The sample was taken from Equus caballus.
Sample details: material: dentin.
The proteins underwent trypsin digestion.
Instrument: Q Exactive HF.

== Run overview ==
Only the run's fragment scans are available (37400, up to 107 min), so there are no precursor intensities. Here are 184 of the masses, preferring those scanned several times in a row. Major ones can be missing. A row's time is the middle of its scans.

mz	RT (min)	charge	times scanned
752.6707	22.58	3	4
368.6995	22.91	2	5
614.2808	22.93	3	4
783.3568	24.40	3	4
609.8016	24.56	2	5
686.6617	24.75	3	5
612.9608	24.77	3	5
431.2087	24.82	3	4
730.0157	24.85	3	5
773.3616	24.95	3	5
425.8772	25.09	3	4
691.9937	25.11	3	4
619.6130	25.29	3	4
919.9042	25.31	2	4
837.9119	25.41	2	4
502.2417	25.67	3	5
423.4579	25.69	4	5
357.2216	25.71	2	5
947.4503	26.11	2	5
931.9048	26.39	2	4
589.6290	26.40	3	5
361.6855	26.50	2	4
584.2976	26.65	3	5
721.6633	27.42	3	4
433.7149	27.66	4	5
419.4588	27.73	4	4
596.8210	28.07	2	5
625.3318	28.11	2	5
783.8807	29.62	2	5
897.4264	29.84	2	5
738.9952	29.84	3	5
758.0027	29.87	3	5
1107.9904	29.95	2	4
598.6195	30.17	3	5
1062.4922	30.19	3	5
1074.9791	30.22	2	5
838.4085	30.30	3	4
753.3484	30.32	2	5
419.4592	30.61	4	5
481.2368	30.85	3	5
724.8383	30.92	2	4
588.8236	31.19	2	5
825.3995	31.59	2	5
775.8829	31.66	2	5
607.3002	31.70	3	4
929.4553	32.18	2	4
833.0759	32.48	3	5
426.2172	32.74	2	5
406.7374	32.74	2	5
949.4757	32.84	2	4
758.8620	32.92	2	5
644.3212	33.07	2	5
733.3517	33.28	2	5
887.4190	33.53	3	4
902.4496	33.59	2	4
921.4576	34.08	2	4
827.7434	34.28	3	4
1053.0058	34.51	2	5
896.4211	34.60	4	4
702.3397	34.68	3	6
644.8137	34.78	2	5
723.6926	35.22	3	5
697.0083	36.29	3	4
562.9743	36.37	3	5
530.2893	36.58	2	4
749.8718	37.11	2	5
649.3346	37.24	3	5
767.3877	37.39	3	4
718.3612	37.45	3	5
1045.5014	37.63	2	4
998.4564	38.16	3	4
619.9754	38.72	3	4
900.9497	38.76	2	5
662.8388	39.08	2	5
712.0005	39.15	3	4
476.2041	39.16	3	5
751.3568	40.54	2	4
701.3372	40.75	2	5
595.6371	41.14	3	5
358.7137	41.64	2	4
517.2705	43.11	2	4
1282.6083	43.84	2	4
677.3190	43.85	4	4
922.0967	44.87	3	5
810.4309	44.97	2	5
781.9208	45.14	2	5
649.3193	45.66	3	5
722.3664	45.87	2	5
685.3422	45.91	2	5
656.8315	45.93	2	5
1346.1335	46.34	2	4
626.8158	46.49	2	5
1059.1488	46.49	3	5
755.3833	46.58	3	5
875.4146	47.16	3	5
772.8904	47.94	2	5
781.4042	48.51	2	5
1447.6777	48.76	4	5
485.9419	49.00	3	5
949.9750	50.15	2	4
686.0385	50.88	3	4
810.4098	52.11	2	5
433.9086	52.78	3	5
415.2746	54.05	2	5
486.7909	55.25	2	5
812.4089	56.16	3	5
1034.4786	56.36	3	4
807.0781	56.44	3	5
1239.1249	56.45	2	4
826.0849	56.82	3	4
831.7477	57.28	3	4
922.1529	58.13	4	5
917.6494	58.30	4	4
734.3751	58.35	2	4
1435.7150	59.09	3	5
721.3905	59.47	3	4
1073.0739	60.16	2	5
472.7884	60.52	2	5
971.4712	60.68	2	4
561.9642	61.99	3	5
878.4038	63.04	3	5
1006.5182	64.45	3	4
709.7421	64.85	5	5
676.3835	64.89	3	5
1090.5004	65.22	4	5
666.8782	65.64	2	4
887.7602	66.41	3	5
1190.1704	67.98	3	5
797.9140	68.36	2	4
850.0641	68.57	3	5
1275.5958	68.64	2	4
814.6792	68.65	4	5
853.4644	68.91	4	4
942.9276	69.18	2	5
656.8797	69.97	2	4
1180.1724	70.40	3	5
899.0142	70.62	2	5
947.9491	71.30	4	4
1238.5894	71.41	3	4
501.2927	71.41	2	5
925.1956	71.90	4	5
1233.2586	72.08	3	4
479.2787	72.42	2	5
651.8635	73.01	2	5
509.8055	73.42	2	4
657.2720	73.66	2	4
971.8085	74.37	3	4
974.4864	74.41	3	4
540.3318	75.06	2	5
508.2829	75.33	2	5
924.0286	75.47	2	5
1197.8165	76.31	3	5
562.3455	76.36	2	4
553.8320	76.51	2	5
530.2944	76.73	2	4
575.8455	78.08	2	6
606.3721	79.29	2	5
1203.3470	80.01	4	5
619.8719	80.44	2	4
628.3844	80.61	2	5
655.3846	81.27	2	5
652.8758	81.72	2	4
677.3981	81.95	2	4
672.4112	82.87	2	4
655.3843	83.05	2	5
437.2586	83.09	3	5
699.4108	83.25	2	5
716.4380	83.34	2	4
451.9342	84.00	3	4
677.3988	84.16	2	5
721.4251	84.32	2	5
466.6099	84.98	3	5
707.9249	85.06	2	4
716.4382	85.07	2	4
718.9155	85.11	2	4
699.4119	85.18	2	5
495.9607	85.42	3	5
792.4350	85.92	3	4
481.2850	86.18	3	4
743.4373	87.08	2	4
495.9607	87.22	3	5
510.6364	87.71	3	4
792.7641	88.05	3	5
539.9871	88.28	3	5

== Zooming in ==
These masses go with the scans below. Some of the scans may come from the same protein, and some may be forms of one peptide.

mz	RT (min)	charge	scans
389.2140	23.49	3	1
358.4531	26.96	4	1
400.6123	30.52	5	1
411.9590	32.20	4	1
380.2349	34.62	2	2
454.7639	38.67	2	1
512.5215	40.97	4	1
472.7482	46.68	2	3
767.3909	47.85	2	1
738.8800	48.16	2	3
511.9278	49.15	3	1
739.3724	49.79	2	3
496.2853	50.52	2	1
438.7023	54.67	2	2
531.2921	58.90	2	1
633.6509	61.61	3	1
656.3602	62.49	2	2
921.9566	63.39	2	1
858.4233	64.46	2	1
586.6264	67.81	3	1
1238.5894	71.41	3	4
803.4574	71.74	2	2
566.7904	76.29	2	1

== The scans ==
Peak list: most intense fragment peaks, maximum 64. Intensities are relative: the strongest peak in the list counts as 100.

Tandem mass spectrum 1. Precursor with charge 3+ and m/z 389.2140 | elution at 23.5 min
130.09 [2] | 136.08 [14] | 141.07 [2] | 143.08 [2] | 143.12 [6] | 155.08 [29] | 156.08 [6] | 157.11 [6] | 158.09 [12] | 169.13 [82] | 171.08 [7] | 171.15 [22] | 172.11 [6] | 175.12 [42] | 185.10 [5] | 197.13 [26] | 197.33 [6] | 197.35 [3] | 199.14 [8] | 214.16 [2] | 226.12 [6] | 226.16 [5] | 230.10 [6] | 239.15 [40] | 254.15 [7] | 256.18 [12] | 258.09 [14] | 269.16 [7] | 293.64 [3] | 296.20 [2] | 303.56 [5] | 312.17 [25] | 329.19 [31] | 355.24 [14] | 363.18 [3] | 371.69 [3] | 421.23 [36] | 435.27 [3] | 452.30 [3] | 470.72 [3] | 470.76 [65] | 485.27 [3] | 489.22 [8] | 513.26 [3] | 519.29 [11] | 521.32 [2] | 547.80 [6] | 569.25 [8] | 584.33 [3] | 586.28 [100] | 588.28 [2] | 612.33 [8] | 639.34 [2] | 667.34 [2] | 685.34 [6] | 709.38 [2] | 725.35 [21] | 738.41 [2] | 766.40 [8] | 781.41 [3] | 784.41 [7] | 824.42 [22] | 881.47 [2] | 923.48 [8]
Call: AGPVVRPC[Carbamidomethyl]PGR (0.99)
Protein: Alpha-2-HS-glycoprotein (AHSG, A0A5F5Q0V8)
Annotated peaks:
y(5): 586.28
int PV-CO: 169.13
y(8)++: 470.76
y(1): 175.12
y(7)++: 421.23
y(3): 329.19
int GP: 155.08
int PV: 197.13
y(3)-NH3: 312.17
int VV-CO: 171.15
y(7)-NH3: 824.42
y(6)-NH3: 725.35
int VVR: 355.24
int PC[Carbamidomethyl]: 258.09
int VR: 256.18
y(1)-NH3: 158.09
y(9)++: 519.29
y(5)-NH3: 569.25
y(4): 489.22
int VV: 199.14
y(8)-NH3: 923.48
int GPV: 254.15
int PC[Carbamidomethyl]-CO: 230.10
y(1)-H2O: 157.11
b(3): 226.12
y(10)++: 547.80
y(5)++: 293.64
y(6)++: 371.69
y(6)-NH3++: 363.18
int VRPC[Carbamidomethyl]: 513.26
int PVVR: 452.30
int PVVRPC[Carbamidomethyl]: 709.38
int PVV: 296.20

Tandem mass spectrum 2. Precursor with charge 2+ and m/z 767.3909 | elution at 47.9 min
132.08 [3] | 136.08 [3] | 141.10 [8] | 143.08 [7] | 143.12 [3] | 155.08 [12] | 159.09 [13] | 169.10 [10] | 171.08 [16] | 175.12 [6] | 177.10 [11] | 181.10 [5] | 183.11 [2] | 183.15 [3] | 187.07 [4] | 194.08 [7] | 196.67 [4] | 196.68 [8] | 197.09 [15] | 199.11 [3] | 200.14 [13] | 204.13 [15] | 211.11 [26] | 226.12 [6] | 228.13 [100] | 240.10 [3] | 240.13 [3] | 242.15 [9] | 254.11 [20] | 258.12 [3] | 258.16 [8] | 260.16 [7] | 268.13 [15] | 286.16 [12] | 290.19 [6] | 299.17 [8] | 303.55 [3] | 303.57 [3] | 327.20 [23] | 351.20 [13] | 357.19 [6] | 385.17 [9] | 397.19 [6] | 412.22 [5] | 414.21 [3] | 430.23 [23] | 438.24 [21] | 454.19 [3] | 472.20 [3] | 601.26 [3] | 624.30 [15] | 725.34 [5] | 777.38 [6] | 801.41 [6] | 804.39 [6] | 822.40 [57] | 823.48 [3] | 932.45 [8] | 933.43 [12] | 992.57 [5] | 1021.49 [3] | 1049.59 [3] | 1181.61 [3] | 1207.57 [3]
Call: no confident match

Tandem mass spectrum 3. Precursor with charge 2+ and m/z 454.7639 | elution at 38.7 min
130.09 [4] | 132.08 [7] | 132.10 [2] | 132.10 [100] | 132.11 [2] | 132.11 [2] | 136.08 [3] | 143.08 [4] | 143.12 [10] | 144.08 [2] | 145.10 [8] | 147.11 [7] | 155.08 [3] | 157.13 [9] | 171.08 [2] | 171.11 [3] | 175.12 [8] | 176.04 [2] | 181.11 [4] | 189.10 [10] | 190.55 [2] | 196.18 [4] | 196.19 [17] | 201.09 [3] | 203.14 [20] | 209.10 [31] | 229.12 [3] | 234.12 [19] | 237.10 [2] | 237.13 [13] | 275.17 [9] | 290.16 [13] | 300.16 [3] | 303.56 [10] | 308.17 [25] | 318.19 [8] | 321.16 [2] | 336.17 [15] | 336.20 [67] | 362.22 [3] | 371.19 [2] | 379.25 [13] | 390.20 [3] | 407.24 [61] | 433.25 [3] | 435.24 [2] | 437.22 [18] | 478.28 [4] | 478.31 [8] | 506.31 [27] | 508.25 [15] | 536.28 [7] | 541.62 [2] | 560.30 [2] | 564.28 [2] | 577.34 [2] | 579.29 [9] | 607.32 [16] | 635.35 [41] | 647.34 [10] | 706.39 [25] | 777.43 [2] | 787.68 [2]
Call: VVHAVEAAL (0.98)
Protein: Alpha-2-HS-glycoprotein (AHSG, A0A5F5Q0V8)
Annotated peaks:
y(1): 132.10
b(3): 336.20
b(4): 407.24
b(6): 635.35
int HA: 209.10
b(5): 506.31
int VHA: 308.17
b(7): 706.39
y(2): 203.14
int HAVE: 437.22
int VH: 237.13
a(4): 379.25
int AV-CO: 143.12
a(5): 478.31
b(3)-H2O: 318.19
int HA-CO: 181.11
int AA: 143.08
int AV: 171.11
int AVE: 300.16
int VE: 229.12
int EA: 201.09
int AVEA: 371.19
b(8): 777.43

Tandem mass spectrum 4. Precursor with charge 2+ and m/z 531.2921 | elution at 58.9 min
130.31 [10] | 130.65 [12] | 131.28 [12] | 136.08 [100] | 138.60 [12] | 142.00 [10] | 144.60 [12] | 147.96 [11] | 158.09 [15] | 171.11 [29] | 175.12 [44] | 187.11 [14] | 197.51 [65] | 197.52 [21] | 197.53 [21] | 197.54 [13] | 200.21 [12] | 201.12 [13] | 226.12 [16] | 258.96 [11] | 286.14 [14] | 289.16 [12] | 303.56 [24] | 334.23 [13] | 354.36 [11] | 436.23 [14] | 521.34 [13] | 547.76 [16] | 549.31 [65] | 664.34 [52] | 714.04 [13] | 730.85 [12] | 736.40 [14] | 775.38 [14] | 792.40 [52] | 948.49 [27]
Call: LGVQDLFNR (0.99)
Protein: Leukocyte elastase inhibitor (SERPINB1, P05619)
Annotated peaks:
y(4): 549.31
y(5): 664.34
y(6): 792.40
y(1): 175.12
b(2): 171.11
y(8): 948.49
y(1)-NH3: 158.09
y(6)-NH3: 775.38
y(3): 436.23
y(2): 289.16

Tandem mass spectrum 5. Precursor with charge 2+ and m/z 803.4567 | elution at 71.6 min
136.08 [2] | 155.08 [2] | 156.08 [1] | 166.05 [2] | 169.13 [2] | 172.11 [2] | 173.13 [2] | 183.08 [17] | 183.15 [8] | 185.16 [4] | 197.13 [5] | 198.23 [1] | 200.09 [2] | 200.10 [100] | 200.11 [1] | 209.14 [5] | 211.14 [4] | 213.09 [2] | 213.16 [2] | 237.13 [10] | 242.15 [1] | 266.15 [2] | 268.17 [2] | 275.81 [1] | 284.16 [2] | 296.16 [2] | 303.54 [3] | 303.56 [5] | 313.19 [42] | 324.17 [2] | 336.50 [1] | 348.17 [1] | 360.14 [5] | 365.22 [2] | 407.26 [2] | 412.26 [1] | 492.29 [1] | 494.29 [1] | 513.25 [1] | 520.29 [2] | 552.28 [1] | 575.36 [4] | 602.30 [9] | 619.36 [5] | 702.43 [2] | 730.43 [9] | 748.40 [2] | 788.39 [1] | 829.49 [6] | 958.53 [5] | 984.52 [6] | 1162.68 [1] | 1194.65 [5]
Call: AQLVPLPVSVHVEFA (0.70)
Protein: Alpha-2-HS-glycoprotein (AHSG, A0A5F5Q0V8), if the peptide is right
Annotated peaks:
b(2): 200.10
b(3): 313.19
b(2)-NH3: 183.08
int VH: 237.13
y(5): 602.30
int PL-CO: 183.15
y(9): 984.52
int PVSVHV: 619.36
y(11): 1194.65
int VH-CO: 209.14
int VP: 197.13
int LV-CO: 185.16
int PL: 211.14
b(3)-NH3: 296.16
int PVSVH: 520.29
int LV: 213.16
int SVH: 324.17
int VP-CO: 169.13
int PVS: 284.16
int VPLP: 407.26
int PVS-H2O: 266.15
a(2): 172.11
int QL: 242.15
b(4): 412.26
y(7): 788.39
int HVEF: 513.25

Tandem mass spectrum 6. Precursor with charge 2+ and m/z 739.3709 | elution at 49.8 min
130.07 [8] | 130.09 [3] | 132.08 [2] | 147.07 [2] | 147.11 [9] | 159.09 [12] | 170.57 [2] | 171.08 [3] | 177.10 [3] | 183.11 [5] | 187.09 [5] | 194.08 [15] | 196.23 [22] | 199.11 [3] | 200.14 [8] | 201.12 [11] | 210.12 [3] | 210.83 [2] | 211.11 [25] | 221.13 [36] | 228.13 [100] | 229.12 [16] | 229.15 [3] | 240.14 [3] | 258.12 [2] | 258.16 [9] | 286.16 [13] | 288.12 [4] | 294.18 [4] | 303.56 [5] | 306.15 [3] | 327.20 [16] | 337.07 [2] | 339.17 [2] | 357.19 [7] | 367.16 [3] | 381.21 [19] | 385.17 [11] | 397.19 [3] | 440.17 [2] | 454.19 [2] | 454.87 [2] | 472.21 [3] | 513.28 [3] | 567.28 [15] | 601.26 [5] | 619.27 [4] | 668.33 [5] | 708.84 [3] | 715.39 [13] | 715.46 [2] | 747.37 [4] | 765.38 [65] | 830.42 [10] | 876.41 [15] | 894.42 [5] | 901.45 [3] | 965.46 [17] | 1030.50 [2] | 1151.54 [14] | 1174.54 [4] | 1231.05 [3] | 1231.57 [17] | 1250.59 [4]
Call: VQVWAQ[Deamidated]PTGESFK (0.99)
Protein: Alpha-2-HS-glycoprotein (AHSG, A0A5F5Q0V8)
Annotated peaks:
b(2): 228.13
y(7): 765.38
b(2)-NH3: 211.11
y(3): 381.21
y(9): 965.46
b(3): 327.20
y(8)-H2O: 876.41
y(5): 567.28
y(10): 1151.54
int VW: 286.16
Imm-W: 159.09
int Q[Deamidated]PTG: 385.17
int VW-CO: 258.16
y(1): 147.11
a(2): 200.14
int VWA: 357.19
y(6): 668.33
y(8): 894.42
int TGE: 288.12
y(7)-H2O: 747.37
int PTGESF: 619.27
y(11): 1250.59
y(2): 294.18
b(4): 513.28
int PTGES: 472.21
b(2)-H2O: 210.12
int PT: 199.11
y(1)-NH3: 130.09
int WA: 258.12

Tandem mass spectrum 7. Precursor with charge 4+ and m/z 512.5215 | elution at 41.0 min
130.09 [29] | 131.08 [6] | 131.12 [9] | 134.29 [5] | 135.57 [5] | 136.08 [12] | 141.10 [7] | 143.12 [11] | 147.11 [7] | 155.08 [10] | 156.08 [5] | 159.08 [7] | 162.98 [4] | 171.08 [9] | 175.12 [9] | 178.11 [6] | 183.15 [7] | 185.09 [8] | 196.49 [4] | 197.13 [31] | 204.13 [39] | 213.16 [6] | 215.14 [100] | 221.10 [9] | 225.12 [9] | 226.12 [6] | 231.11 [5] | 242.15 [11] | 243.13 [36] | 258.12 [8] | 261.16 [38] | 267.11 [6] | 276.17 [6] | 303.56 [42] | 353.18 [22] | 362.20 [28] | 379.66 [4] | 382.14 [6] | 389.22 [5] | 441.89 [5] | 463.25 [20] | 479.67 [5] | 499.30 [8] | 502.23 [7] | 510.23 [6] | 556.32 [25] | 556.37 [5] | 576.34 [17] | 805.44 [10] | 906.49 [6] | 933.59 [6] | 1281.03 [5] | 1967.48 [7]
Call: IEIQFKN[Deamidated]EHTTQITTGGK selected as M+1 (0.60); IEIQ[Deamidated]FKNEHTTQITTGGK selected as M+1 (0.15); IEIQFKNEHTTQITTGGK selected as M+2 (0.10)
Protein: Vitamin K-dependent protein S (PROS1, A0A3Q2HAN3)
Annotated peaks for the leading candidate:
a(2): 215.14
y(2): 204.13
y(3): 261.16
b(2): 243.13
y(1)-NH3: 130.09
y(4): 362.20
y(5): 463.25
y(6): 576.34
int IQ: 242.15
y(8): 805.44
b(2)-H2O: 225.12
y(1): 147.11
int TG: 159.08
y(3)++: 131.08
int FK: 276.17
int EH: 267.11
int KN[Deamidated]EH: 510.23
y(9): 906.49
int N[Deamidated]EH: 382.14
int IQF: 389.22

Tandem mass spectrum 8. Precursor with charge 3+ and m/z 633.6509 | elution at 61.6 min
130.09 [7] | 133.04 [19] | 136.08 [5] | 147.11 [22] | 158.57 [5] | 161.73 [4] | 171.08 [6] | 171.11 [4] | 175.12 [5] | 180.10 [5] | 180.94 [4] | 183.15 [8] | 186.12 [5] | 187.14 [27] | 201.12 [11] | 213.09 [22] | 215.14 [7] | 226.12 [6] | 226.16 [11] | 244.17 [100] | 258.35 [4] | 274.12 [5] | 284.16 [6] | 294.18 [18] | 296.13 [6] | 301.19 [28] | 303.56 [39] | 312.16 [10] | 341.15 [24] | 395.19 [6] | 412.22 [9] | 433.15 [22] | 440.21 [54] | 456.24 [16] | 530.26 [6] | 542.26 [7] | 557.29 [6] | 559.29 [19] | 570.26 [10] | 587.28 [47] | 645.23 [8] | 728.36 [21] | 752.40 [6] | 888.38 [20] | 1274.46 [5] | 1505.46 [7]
Call: [Carbamidomethyl]-APDVFPLTIC[Carbamidomethyl]GNTPDPK (0.75)
Protein: Immunoglobulin heavy constant mu (IGHM, H9GZQ9), if the peptide is right
Annotated peaks:
y(2): 244.17
b(4): 440.21
b(5): 587.28
int LT-CO: 187.14
b(3): 341.15
int PD: 213.09
y(1): 147.11
int C[Carbamidomethyl]GNT: 433.15
y(7): 728.36
y(8): 888.38
a(5): 559.29
Imm-C(cam): 133.04
y(4): 456.24
y(2)-H2O: 226.16
int PDV: 312.16
a(4): 412.22
int LT: 215.14
y(1)-NH3: 130.09
b(2): 226.12
y(5): 557.29
int IC[Carbamidomethyl]: 274.12
y(3)++: 180.10

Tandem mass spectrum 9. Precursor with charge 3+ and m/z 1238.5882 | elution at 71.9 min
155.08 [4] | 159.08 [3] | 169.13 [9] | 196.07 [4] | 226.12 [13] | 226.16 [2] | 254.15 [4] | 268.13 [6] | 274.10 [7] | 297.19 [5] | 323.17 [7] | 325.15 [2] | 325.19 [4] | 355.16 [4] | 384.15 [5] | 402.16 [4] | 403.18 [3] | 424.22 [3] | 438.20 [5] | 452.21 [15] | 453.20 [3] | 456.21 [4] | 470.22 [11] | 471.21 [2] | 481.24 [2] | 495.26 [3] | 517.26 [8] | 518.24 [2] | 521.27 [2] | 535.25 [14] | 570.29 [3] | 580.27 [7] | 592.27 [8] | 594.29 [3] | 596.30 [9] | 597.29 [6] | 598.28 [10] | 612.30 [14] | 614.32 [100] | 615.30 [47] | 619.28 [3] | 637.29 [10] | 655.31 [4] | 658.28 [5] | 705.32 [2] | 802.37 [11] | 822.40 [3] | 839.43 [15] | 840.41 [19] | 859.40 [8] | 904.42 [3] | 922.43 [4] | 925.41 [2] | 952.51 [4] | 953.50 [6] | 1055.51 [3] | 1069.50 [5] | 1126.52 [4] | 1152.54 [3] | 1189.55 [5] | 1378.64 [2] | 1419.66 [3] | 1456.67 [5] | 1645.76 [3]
Call: IVLEQC[Carbamidomethyl]KSC[Carbamidomethyl]QGRPKEPESWGLHTASSGSSSPDAK (0.30); TYNFLADFLASTQKMYGAELASVDFQQAP[Oxidation]EDAR (0.10)
Annotated peaks for the leading candidate:
y(5): 517.26
y(10): 922.43
y(10)-H2O: 904.42
b(18)-NH3++: 1055.51
y(10)-NH3++: 453.20
y(26)++: 1378.64

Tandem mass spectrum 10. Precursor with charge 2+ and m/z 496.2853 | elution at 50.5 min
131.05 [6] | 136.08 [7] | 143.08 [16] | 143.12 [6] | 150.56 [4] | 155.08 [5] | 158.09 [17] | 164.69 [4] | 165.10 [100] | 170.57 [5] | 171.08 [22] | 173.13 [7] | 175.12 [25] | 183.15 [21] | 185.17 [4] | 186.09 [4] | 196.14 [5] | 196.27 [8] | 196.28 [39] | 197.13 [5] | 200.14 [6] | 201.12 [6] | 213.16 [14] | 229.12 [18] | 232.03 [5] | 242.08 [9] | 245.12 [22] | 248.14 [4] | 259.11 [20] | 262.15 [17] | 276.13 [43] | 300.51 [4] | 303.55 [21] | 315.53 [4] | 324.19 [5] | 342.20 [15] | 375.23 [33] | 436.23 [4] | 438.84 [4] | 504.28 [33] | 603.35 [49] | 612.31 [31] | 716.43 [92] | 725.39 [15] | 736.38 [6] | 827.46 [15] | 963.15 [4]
Call: FQLVEISR (0.99)
Protein: Alpha-2-HS-glycoprotein (AHSG, A0A5F5Q0V8)
Annotated peaks:
y(6): 716.43
y(5): 603.35
b(2): 276.13
y(4): 504.28
y(3): 375.23
y(1): 175.12
y(2)-NH3: 245.12
b(2)-NH3: 259.11
int VE: 229.12
y(2): 262.15
y(1)-NH3: 158.09
int LVE: 342.20
y(7)-NH3: 827.46
int LV: 213.16
int IS-CO: 173.13
int IS: 201.12
int LVE-H2O: 324.19
a(2): 248.14
int LV-CO: 185.17

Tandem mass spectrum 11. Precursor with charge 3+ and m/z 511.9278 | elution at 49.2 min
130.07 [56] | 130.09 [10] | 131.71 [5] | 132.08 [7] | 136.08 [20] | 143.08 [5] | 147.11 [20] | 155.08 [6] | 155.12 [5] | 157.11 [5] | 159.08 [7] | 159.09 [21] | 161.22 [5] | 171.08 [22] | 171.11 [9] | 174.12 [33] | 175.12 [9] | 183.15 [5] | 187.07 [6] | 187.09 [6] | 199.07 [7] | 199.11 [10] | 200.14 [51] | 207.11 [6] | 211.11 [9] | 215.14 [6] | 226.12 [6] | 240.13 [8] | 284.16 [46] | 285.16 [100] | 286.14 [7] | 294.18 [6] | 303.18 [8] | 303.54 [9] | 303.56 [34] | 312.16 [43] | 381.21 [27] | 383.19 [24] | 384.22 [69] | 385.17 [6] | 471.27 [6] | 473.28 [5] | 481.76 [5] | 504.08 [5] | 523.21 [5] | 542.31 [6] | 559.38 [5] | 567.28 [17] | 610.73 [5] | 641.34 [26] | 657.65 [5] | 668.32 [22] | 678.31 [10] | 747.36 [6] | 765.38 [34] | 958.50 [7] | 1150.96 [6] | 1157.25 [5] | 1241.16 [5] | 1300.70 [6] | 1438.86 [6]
Against scan 6, this peptide measures about 56.03 Da heavier. The peaks in common include scan 6's y(1), y(2), y(3), y(5), y(6) and y(7).
Call: [Carbamidomethyl]-VQVWAQPTGESFK (0.75)
Protein: Alpha-2-HS-glycoprotein (AHSG, A0A5F5Q0V8), if the peptide is right
Annotated peaks:
b(2): 285.16
b(3): 384.22
y(7): 765.38
y(3): 381.21
b(5): 641.34
y(7)++: 383.19
y(6): 668.32
Imm-W: 159.09
y(1): 147.11
y(5): 567.28
int PT: 199.11
y(1)-NH3: 130.09
int PT-CO: 171.11
int TG: 159.08
int GE: 187.07
y(7)-H2O: 747.36
y(2): 294.18
int PTGE: 385.17
int QP: 226.12

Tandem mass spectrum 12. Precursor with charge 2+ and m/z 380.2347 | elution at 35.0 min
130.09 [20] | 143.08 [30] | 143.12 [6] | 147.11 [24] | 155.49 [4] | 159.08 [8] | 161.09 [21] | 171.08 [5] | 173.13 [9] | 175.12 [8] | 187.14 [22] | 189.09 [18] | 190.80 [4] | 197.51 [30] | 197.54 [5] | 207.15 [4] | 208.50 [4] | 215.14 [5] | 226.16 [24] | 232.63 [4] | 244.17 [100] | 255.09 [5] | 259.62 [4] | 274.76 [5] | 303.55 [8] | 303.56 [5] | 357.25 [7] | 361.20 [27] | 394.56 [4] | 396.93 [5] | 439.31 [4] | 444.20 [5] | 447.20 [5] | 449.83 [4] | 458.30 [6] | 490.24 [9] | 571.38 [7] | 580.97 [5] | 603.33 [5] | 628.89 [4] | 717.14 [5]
Call: STLTLPK (0.99)
Protein: Ig-like domain-containing protein (A0A3Q2LJM7)
Annotated peaks:
y(2): 244.17
y(2)-H2O: 226.16
y(1): 147.11
int TL-CO: 187.14
a(2): 161.09
y(1)-NH3: 130.09
b(2): 189.09
y(5): 571.38
y(3): 357.25
y(4): 458.30
b(2)-H2O: 171.08
int TL: 215.14

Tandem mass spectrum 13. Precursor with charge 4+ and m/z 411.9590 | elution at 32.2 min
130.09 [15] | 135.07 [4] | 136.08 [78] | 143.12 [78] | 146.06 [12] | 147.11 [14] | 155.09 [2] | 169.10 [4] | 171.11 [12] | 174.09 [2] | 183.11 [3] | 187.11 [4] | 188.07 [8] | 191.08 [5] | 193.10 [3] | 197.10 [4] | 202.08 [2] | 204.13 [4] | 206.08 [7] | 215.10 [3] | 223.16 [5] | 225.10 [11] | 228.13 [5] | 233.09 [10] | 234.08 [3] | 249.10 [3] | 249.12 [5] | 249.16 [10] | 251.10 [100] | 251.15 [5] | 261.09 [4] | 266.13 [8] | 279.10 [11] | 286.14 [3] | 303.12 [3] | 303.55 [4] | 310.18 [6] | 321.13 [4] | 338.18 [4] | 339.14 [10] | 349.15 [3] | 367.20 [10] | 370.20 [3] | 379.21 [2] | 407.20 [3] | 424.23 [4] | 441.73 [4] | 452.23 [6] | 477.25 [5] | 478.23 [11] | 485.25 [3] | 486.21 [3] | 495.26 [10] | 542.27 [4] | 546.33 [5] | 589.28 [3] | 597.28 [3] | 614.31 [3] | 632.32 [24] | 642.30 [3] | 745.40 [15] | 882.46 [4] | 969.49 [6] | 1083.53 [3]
Call: AVDYINSHIHQGYK (0.99)
Protein: Alpha-2-HS-glycoprotein (AHSG, A0A5F5Q0V8)
Annotated peaks:
int DY-CO: 251.10
a(2): 143.12
Imm-Y: 136.08
y(5): 632.32
y(1)-NH3: 130.09
y(6): 745.40
y(1): 147.11
b(2): 171.11
int DY: 279.10
y(4)-NH3: 478.23
int SH: 225.10
y(4): 495.26
y(3): 367.20
int NSH: 339.14
int HQ: 266.13
int INSH: 452.23
y(8): 969.49
y(2): 310.18
int HI: 251.15
y(4)-H2O: 477.25
int HI-CO: 223.16
int IN: 228.13
int SH-CO: 197.10
y(7): 882.46
int NSH-H2O: 321.13
y(7)++: 441.73
int VD-CO: 187.11
y(9)++: 542.27
int SHI: 338.18
int QGY: 349.15
int HQGY: 486.21
y(8)++: 485.25
b(3): 286.14
y(9): 1083.53
int VD: 215.10
int NS-CO: 174.09
int NS: 202.08
int IHQ: 379.21

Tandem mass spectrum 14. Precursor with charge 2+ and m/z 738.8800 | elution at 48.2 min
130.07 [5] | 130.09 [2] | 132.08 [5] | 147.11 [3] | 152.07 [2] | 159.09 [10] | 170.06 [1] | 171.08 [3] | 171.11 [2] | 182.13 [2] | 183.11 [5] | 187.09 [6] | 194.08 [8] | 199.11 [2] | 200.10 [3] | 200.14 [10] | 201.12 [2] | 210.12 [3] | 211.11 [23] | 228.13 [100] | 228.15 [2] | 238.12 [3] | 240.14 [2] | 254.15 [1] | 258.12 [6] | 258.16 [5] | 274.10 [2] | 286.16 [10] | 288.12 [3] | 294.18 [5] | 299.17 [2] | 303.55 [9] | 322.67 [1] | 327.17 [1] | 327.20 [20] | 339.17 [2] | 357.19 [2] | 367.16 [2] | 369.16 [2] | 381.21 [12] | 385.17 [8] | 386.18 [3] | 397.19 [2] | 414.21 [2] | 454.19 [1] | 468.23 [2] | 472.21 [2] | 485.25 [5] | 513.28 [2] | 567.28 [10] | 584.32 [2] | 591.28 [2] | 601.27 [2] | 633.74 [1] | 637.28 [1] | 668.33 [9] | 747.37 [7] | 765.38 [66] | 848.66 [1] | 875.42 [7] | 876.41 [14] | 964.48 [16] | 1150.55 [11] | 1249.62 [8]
Against scan 6, the neutral mass is about 0.98 Da lighter. Shared peaks include scan 6's b(3), b(4), y(1), y(2), y(3), y(5), y(6) and y(7). Moved by the same mass: that scan's y(9) to 964.48, y(10) to 1150.55, y(11) to 1249.62.
Call: VQVWAQPTGESFK (0.99)
Protein: Alpha-2-HS-glycoprotein (AHSG, A0A5F5Q0V8)
Annotated peaks:
b(2): 228.13
y(7): 765.38
b(2)-NH3: 211.11
b(3): 327.20
y(9): 964.48
y(8)-NH3: 876.41
y(3): 381.21
y(10): 1150.55
a(2): 200.14
int VW: 286.16
y(5): 567.28
Imm-W: 159.09
y(6): 668.33
y(11): 1249.62
int PTGE: 385.17
y(8)-H2O: 875.42
y(7)-H2O: 747.37
int WA: 258.12
int QVWA: 485.25
y(2): 294.18
int VW-CO: 258.16
int WAQ: 386.18
int AQ: 200.10
y(1): 147.11
b(2)-H2O: 210.12
int TGE: 288.12
int VWA: 357.19
int PT: 199.11
int QVW: 414.21
int PTGES: 472.21
y(1)-NH3: 130.09
int GES: 274.10
b(5): 584.32
int PT-CO: 171.11
b(4): 513.28
int QPT: 327.17

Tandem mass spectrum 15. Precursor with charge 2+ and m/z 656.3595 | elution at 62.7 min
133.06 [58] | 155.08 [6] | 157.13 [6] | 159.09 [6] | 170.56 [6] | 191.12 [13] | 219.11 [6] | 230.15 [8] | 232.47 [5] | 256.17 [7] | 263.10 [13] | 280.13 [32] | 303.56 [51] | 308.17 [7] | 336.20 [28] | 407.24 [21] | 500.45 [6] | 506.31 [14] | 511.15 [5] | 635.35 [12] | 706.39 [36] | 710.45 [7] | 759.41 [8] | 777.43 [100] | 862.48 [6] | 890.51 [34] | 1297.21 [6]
Relative to scan 3, this peptide measures about 403.19 Da heavier. Shared peaks include scan 3's b(3), b(4), b(5), b(6), b(7) and b(8).
Call: VVHAVEAALAAFN (0.99)
Protein: Alpha-2-HS-glycoprotein (AHSG, A0A5F5Q0V8)
Annotated peaks:
b(8): 777.43
y(1): 133.06
b(7): 706.39
b(9): 890.51
y(2): 280.13
b(3): 336.20
b(4): 407.24
b(5): 506.31
int AF-CO: 191.12
y(2)-NH3: 263.10
b(6): 635.35
b(8)-H2O: 759.41
int AAL: 256.17
int VHA: 308.17
int AF: 219.11

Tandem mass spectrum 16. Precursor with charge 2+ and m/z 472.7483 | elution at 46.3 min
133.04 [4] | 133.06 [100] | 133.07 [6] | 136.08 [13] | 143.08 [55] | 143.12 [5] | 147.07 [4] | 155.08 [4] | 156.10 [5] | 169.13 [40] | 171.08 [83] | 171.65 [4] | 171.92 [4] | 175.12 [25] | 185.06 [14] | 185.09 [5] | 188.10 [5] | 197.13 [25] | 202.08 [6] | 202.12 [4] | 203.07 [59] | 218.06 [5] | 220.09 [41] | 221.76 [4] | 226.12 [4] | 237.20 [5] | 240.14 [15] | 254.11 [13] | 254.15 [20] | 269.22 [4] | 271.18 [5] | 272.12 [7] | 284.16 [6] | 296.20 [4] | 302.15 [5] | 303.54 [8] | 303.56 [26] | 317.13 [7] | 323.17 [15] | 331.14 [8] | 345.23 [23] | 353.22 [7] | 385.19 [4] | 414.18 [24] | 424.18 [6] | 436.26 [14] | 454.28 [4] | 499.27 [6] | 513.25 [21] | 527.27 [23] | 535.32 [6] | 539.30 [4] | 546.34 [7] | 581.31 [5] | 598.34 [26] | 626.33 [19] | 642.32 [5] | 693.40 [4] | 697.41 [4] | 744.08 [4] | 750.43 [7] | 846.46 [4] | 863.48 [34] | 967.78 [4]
Call: VPVGC[Carbamidomethyl]LVSN (0.99)
Protein: Immunoglobulin heavy constant mu (IGHM, H9GZQ9)
Annotated peaks:
y(1): 133.06
y(2)-NH3: 203.07
y(2): 220.09
a(2): 169.13
a(6): 598.34
b(2): 197.13
int PVGC[Carbamidomethyl]: 414.18
int PVGC[Carbamidomethyl]L: 527.27
b(5): 513.25
int PVG: 254.15
b(6): 626.33
int GC[Carbamidomethyl]L: 331.14
b(4): 353.22
int VGC[Carbamidomethyl]: 317.13
y(2)-H2O: 202.08
Imm-C(cam): 133.04
b(3): 296.20

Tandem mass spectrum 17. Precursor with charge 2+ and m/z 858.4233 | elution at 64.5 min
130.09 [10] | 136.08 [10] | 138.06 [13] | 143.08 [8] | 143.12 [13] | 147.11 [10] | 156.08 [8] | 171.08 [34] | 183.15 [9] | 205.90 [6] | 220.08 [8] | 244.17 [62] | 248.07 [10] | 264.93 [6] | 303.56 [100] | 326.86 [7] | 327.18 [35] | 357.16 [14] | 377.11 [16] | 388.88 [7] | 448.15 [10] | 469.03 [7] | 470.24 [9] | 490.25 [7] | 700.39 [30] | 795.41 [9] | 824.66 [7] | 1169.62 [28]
Call: SC[Carbamidomethyl]EAVPVC[Carbamidomethyl]LPLN[Deamidated]LDK (0.90)
Protein: Vitamin K-dependent protein S (PROS1, A0A3Q2HAN3)
Annotated peaks:
y(6): 700.39
y(10): 1169.62
b(3): 377.11
int PVC[Carbamidomethyl]: 357.16
y(1)-NH3: 130.09
b(4): 448.15
y(1): 147.11
b(2): 248.07
int PVC[Carbamidomethyl]L: 470.24
a(2): 220.08
y(4): 490.25

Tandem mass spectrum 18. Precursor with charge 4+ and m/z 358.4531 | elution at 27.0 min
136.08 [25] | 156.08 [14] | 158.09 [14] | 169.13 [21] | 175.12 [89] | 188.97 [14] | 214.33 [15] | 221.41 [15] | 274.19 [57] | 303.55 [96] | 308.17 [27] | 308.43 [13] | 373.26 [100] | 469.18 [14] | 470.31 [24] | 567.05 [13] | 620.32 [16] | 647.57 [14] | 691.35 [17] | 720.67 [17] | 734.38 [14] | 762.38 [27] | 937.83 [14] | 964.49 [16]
Call: VAHPNTAAAAGPVVR (0.99)
Protein: Alpha-2-HS-glycoprotein (AHSG, A0A5F5Q0V8)
Annotated peaks:
y(3): 373.26
y(1): 175.12
y(2): 274.19
b(8): 762.38
b(3): 308.17
y(4): 470.31
b(7): 691.35
b(6): 620.32
y(1)-NH3: 158.09

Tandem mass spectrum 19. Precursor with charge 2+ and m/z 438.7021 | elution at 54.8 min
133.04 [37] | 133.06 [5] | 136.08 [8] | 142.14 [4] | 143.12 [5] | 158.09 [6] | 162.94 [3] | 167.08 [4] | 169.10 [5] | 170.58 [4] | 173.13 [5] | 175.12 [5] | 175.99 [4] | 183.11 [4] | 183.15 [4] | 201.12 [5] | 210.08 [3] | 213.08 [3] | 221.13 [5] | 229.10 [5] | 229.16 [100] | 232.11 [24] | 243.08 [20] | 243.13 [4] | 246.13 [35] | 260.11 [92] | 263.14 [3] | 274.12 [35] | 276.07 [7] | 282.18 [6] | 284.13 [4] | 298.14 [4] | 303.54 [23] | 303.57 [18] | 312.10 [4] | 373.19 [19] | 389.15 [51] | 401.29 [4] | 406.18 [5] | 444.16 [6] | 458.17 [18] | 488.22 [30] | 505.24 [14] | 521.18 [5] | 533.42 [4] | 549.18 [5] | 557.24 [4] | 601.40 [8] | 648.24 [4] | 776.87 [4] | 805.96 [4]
Call: VC[Carbamidomethyl]LDC[Carbamidomethyl]PL (0.85)
Protein: Alpha-2-HS-glycoprotein (AHSG, A0A5F5Q0V8)
Annotated peaks:
y(2): 229.16
b(2): 260.11
int C[Carbamidomethyl]LD: 389.15
Imm-C(cam): 133.04
b(4): 488.22
a(2): 232.11
b(3): 373.19
int C[Carbamidomethyl]LDC[Carbamidomethyl]: 549.18
b(5): 648.24

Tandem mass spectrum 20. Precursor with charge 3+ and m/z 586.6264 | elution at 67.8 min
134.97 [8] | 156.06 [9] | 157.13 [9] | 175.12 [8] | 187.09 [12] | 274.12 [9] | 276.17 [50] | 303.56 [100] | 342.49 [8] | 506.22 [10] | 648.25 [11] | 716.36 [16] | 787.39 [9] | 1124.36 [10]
Call: VC[Carbamidomethyl]LDC[Carbamidomethyl]PLLAPLN[Deamidated]DTR (0.85)
Protein: Alpha-2-HS-glycoprotein (AHSG, A0A5F5Q0V8)
Annotated peaks:
y(2): 276.17
y(6): 716.36
b(5): 648.25
y(4): 506.22
y(7): 787.39
y(1): 175.12

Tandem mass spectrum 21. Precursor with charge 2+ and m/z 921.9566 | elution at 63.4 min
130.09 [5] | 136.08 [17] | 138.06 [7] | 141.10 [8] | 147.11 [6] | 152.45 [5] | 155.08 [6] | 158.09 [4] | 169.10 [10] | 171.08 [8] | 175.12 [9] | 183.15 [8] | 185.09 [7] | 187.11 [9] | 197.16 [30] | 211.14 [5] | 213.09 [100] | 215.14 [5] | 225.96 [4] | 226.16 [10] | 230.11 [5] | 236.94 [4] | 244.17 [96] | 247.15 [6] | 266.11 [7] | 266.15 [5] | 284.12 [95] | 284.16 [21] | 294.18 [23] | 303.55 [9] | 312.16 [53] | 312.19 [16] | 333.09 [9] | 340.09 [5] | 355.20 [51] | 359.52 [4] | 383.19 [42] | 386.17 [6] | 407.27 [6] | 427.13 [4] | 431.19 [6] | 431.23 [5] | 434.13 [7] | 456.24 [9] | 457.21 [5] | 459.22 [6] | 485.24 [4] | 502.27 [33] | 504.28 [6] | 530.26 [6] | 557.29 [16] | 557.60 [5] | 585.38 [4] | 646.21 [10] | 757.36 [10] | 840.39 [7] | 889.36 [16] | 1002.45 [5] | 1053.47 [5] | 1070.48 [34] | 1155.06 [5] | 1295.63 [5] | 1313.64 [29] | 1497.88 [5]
Call: APDVFPLTIC[Carbamidomethyl]GN[Deamidated]TPDPK (0.98)
Protein: Immunoglobulin heavy constant mu (IGHM, H9GZQ9)
Annotated peaks:
y(2): 244.17
b(3): 284.12
int PDV: 312.16
a(4): 355.20
b(4): 383.19
a(5): 502.27
y(12): 1313.64
int PLT-H2O: 294.18
y(5): 557.29
y(8): 889.36
int PLT: 312.19
b(2): 169.10
y(2)-H2O: 226.16
y(4): 456.24
int C[Carbamidomethyl]GN[Deamidated]: 333.09
a(2): 141.10
int C[Carbamidomethyl]GN[Deamidated]T: 434.13
b(3)-H2O: 266.11
y(1): 147.11
int PDVF: 459.22
b(5): 530.26
y(9): 1002.45
y(1)-NH3: 130.09
y(12)-H2O: 1295.63

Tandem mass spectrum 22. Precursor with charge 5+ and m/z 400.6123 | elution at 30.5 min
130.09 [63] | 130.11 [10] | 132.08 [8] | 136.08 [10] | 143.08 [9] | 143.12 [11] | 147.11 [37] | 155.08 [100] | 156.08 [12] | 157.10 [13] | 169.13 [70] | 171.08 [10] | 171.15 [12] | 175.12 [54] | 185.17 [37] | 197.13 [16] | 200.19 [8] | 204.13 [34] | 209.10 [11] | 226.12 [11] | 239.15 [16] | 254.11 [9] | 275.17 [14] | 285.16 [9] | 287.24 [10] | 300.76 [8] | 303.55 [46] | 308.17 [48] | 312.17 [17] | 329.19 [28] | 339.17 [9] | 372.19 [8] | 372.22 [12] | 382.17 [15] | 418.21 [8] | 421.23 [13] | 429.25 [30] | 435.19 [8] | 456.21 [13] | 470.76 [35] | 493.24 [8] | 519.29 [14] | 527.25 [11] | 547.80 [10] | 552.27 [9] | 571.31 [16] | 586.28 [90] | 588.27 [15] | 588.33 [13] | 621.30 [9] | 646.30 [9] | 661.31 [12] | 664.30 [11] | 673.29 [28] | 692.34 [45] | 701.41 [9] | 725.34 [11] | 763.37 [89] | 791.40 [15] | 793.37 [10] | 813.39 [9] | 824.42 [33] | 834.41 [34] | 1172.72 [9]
Compared with scan 1, the neutral mass is about 833.40 Da heavier. Shared peaks include scan 1's y(1), y(3), y(5), y(7)++, y(8)++, y(9)++ and y(10)++.
Call: VAHPN[Deamidated]TAAAAGPVVRPC[Carbamidomethyl]PGR (0.95)
Protein: Alpha-2-HS-glycoprotein (AHSG, A0A5F5Q0V8)
Annotated peaks:
y(5): 586.28
b(8): 763.37
y(1): 175.12
b(3): 308.17
b(7): 692.34
y(8)++: 470.76
b(9): 834.41
y(7)-NH3: 824.42
y(3): 329.19
y(3)-NH3: 312.17
y(9)++: 519.29
y(7)++: 421.23
int PN[Deamidated]TAA: 456.21
int AGP: 226.12
int PN[Deamidated]TAAA: 527.25
a(2): 143.12
y(10)++: 547.80
b(6): 621.30
int AAAA: 285.16

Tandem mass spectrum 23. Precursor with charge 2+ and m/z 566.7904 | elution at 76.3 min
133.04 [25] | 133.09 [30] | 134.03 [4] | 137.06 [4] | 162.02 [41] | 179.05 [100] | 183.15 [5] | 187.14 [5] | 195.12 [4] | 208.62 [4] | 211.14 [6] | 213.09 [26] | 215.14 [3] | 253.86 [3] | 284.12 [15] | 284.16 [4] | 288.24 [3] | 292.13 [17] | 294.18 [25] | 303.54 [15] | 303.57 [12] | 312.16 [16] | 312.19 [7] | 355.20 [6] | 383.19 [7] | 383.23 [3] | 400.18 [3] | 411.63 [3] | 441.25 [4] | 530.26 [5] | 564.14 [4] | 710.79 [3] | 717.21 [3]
Compared with scan 21, the neutral mass is about 710.33 Da lighter. Recurring here: that scan's b(3), b(4) and b(5).
Call: APDVFPLTIC[Carbamidomethyl] (0.99)
Protein: Immunoglobulin heavy constant mu (IGHM, H9GZQ9)
Annotated peaks:
y(1): 179.05
int PLT-H2O: 294.18
Imm-C(cam): 133.04
y(2): 292.13
int PDV: 312.16
b(3): 284.12
b(4): 383.19
int PLT: 312.19
a(4): 355.20
b(5): 530.26

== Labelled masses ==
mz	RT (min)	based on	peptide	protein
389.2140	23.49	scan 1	AGPVVRPC[Carbamidomethyl]PGR	AHSG
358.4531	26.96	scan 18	VAHPNTAAAAGPVVR	AHSG
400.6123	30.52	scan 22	VAHPN[Deamidated]TAAAAGPVVRPC[Carbamidomethyl]PGR	AHSG
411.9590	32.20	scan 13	AVDYINSHIHQGYK	AHSG
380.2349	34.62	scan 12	STLTLPK	Ig-like domain-containing protein (A0A3Q2LJM7)
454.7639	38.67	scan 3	VVHAVEAAL	AHSG
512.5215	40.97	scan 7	IEIQFKN[Deamidated]EHTTQITTGGK selected as M+1 (uncertain)	PROS1
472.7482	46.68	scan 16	VPVGC[Carbamidomethyl]LVSN	IGHM
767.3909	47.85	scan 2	unknown	-
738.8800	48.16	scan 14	VQVWAQPTGESFK	AHSG
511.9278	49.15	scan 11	[Carbamidomethyl]-VQVWAQPTGESFK (uncertain)	AHSG, if the peptide is right
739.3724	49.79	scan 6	VQVWAQ[Deamidated]PTGESFK	AHSG
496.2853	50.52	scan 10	FQLVEISR	AHSG
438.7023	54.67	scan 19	VC[Carbamidomethyl]LDC[Carbamidomethyl]PL	AHSG
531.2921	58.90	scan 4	LGVQDLFNR	SERPINB1
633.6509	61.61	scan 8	[Carbamidomethyl]-APDVFPLTIC[Carbamidomethyl]GNTPDPK (uncertain)	IGHM, if the peptide is right
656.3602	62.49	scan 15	VVHAVEAALAAFN	AHSG
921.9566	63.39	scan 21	APDVFPLTIC[Carbamidomethyl]GN[Deamidated]TPDPK	IGHM
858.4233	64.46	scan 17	SC[Carbamidomethyl]EAVPVC[Carbamidomethyl]LPLN[Deamidated]LDK	PROS1
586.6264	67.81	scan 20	VC[Carbamidomethyl]LDC[Carbamidomethyl]PLLAPLN[Deamidated]DTR	AHSG
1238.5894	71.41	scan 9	IVLEQC[Carbamidomethyl]KSC[Carbamidomethyl]QGRPKEPESWGLHTASSGSSSPDAK (only a guess)	-
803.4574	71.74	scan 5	AQLVPLPVSVHVEFA (uncertain)	AHSG, if the peptide is right
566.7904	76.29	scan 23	APDVFPLTIC[Carbamidomethyl]	IGHM

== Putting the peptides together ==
- Scans 1, 3, 6, 10, 13, 14, 15, 18, 19, 20 and 22: 10 peptides of Alpha-2-HS-glycoprotein (AHSG, A0A5F5Q0V8). These scans cover residues 44-57, 66-78, 144-171, 179-186 and 338-357 of its 363 residues. Scans 5 and 11 may belong here too.
- Scans 7 and 17: 2 peptides of Vitamin K-dependent protein S (PROS1, A0A3Q2HAN3). These scans cover residues 518-532 and 596-613 of its 912 residues.
- Scans 16, 21 and 23: 3 peptides of Immunoglobulin heavy constant mu (IGHM, H9GZQ9). These scans cover residues 135-160 of its 525 residues. Scan 8 may belong here too.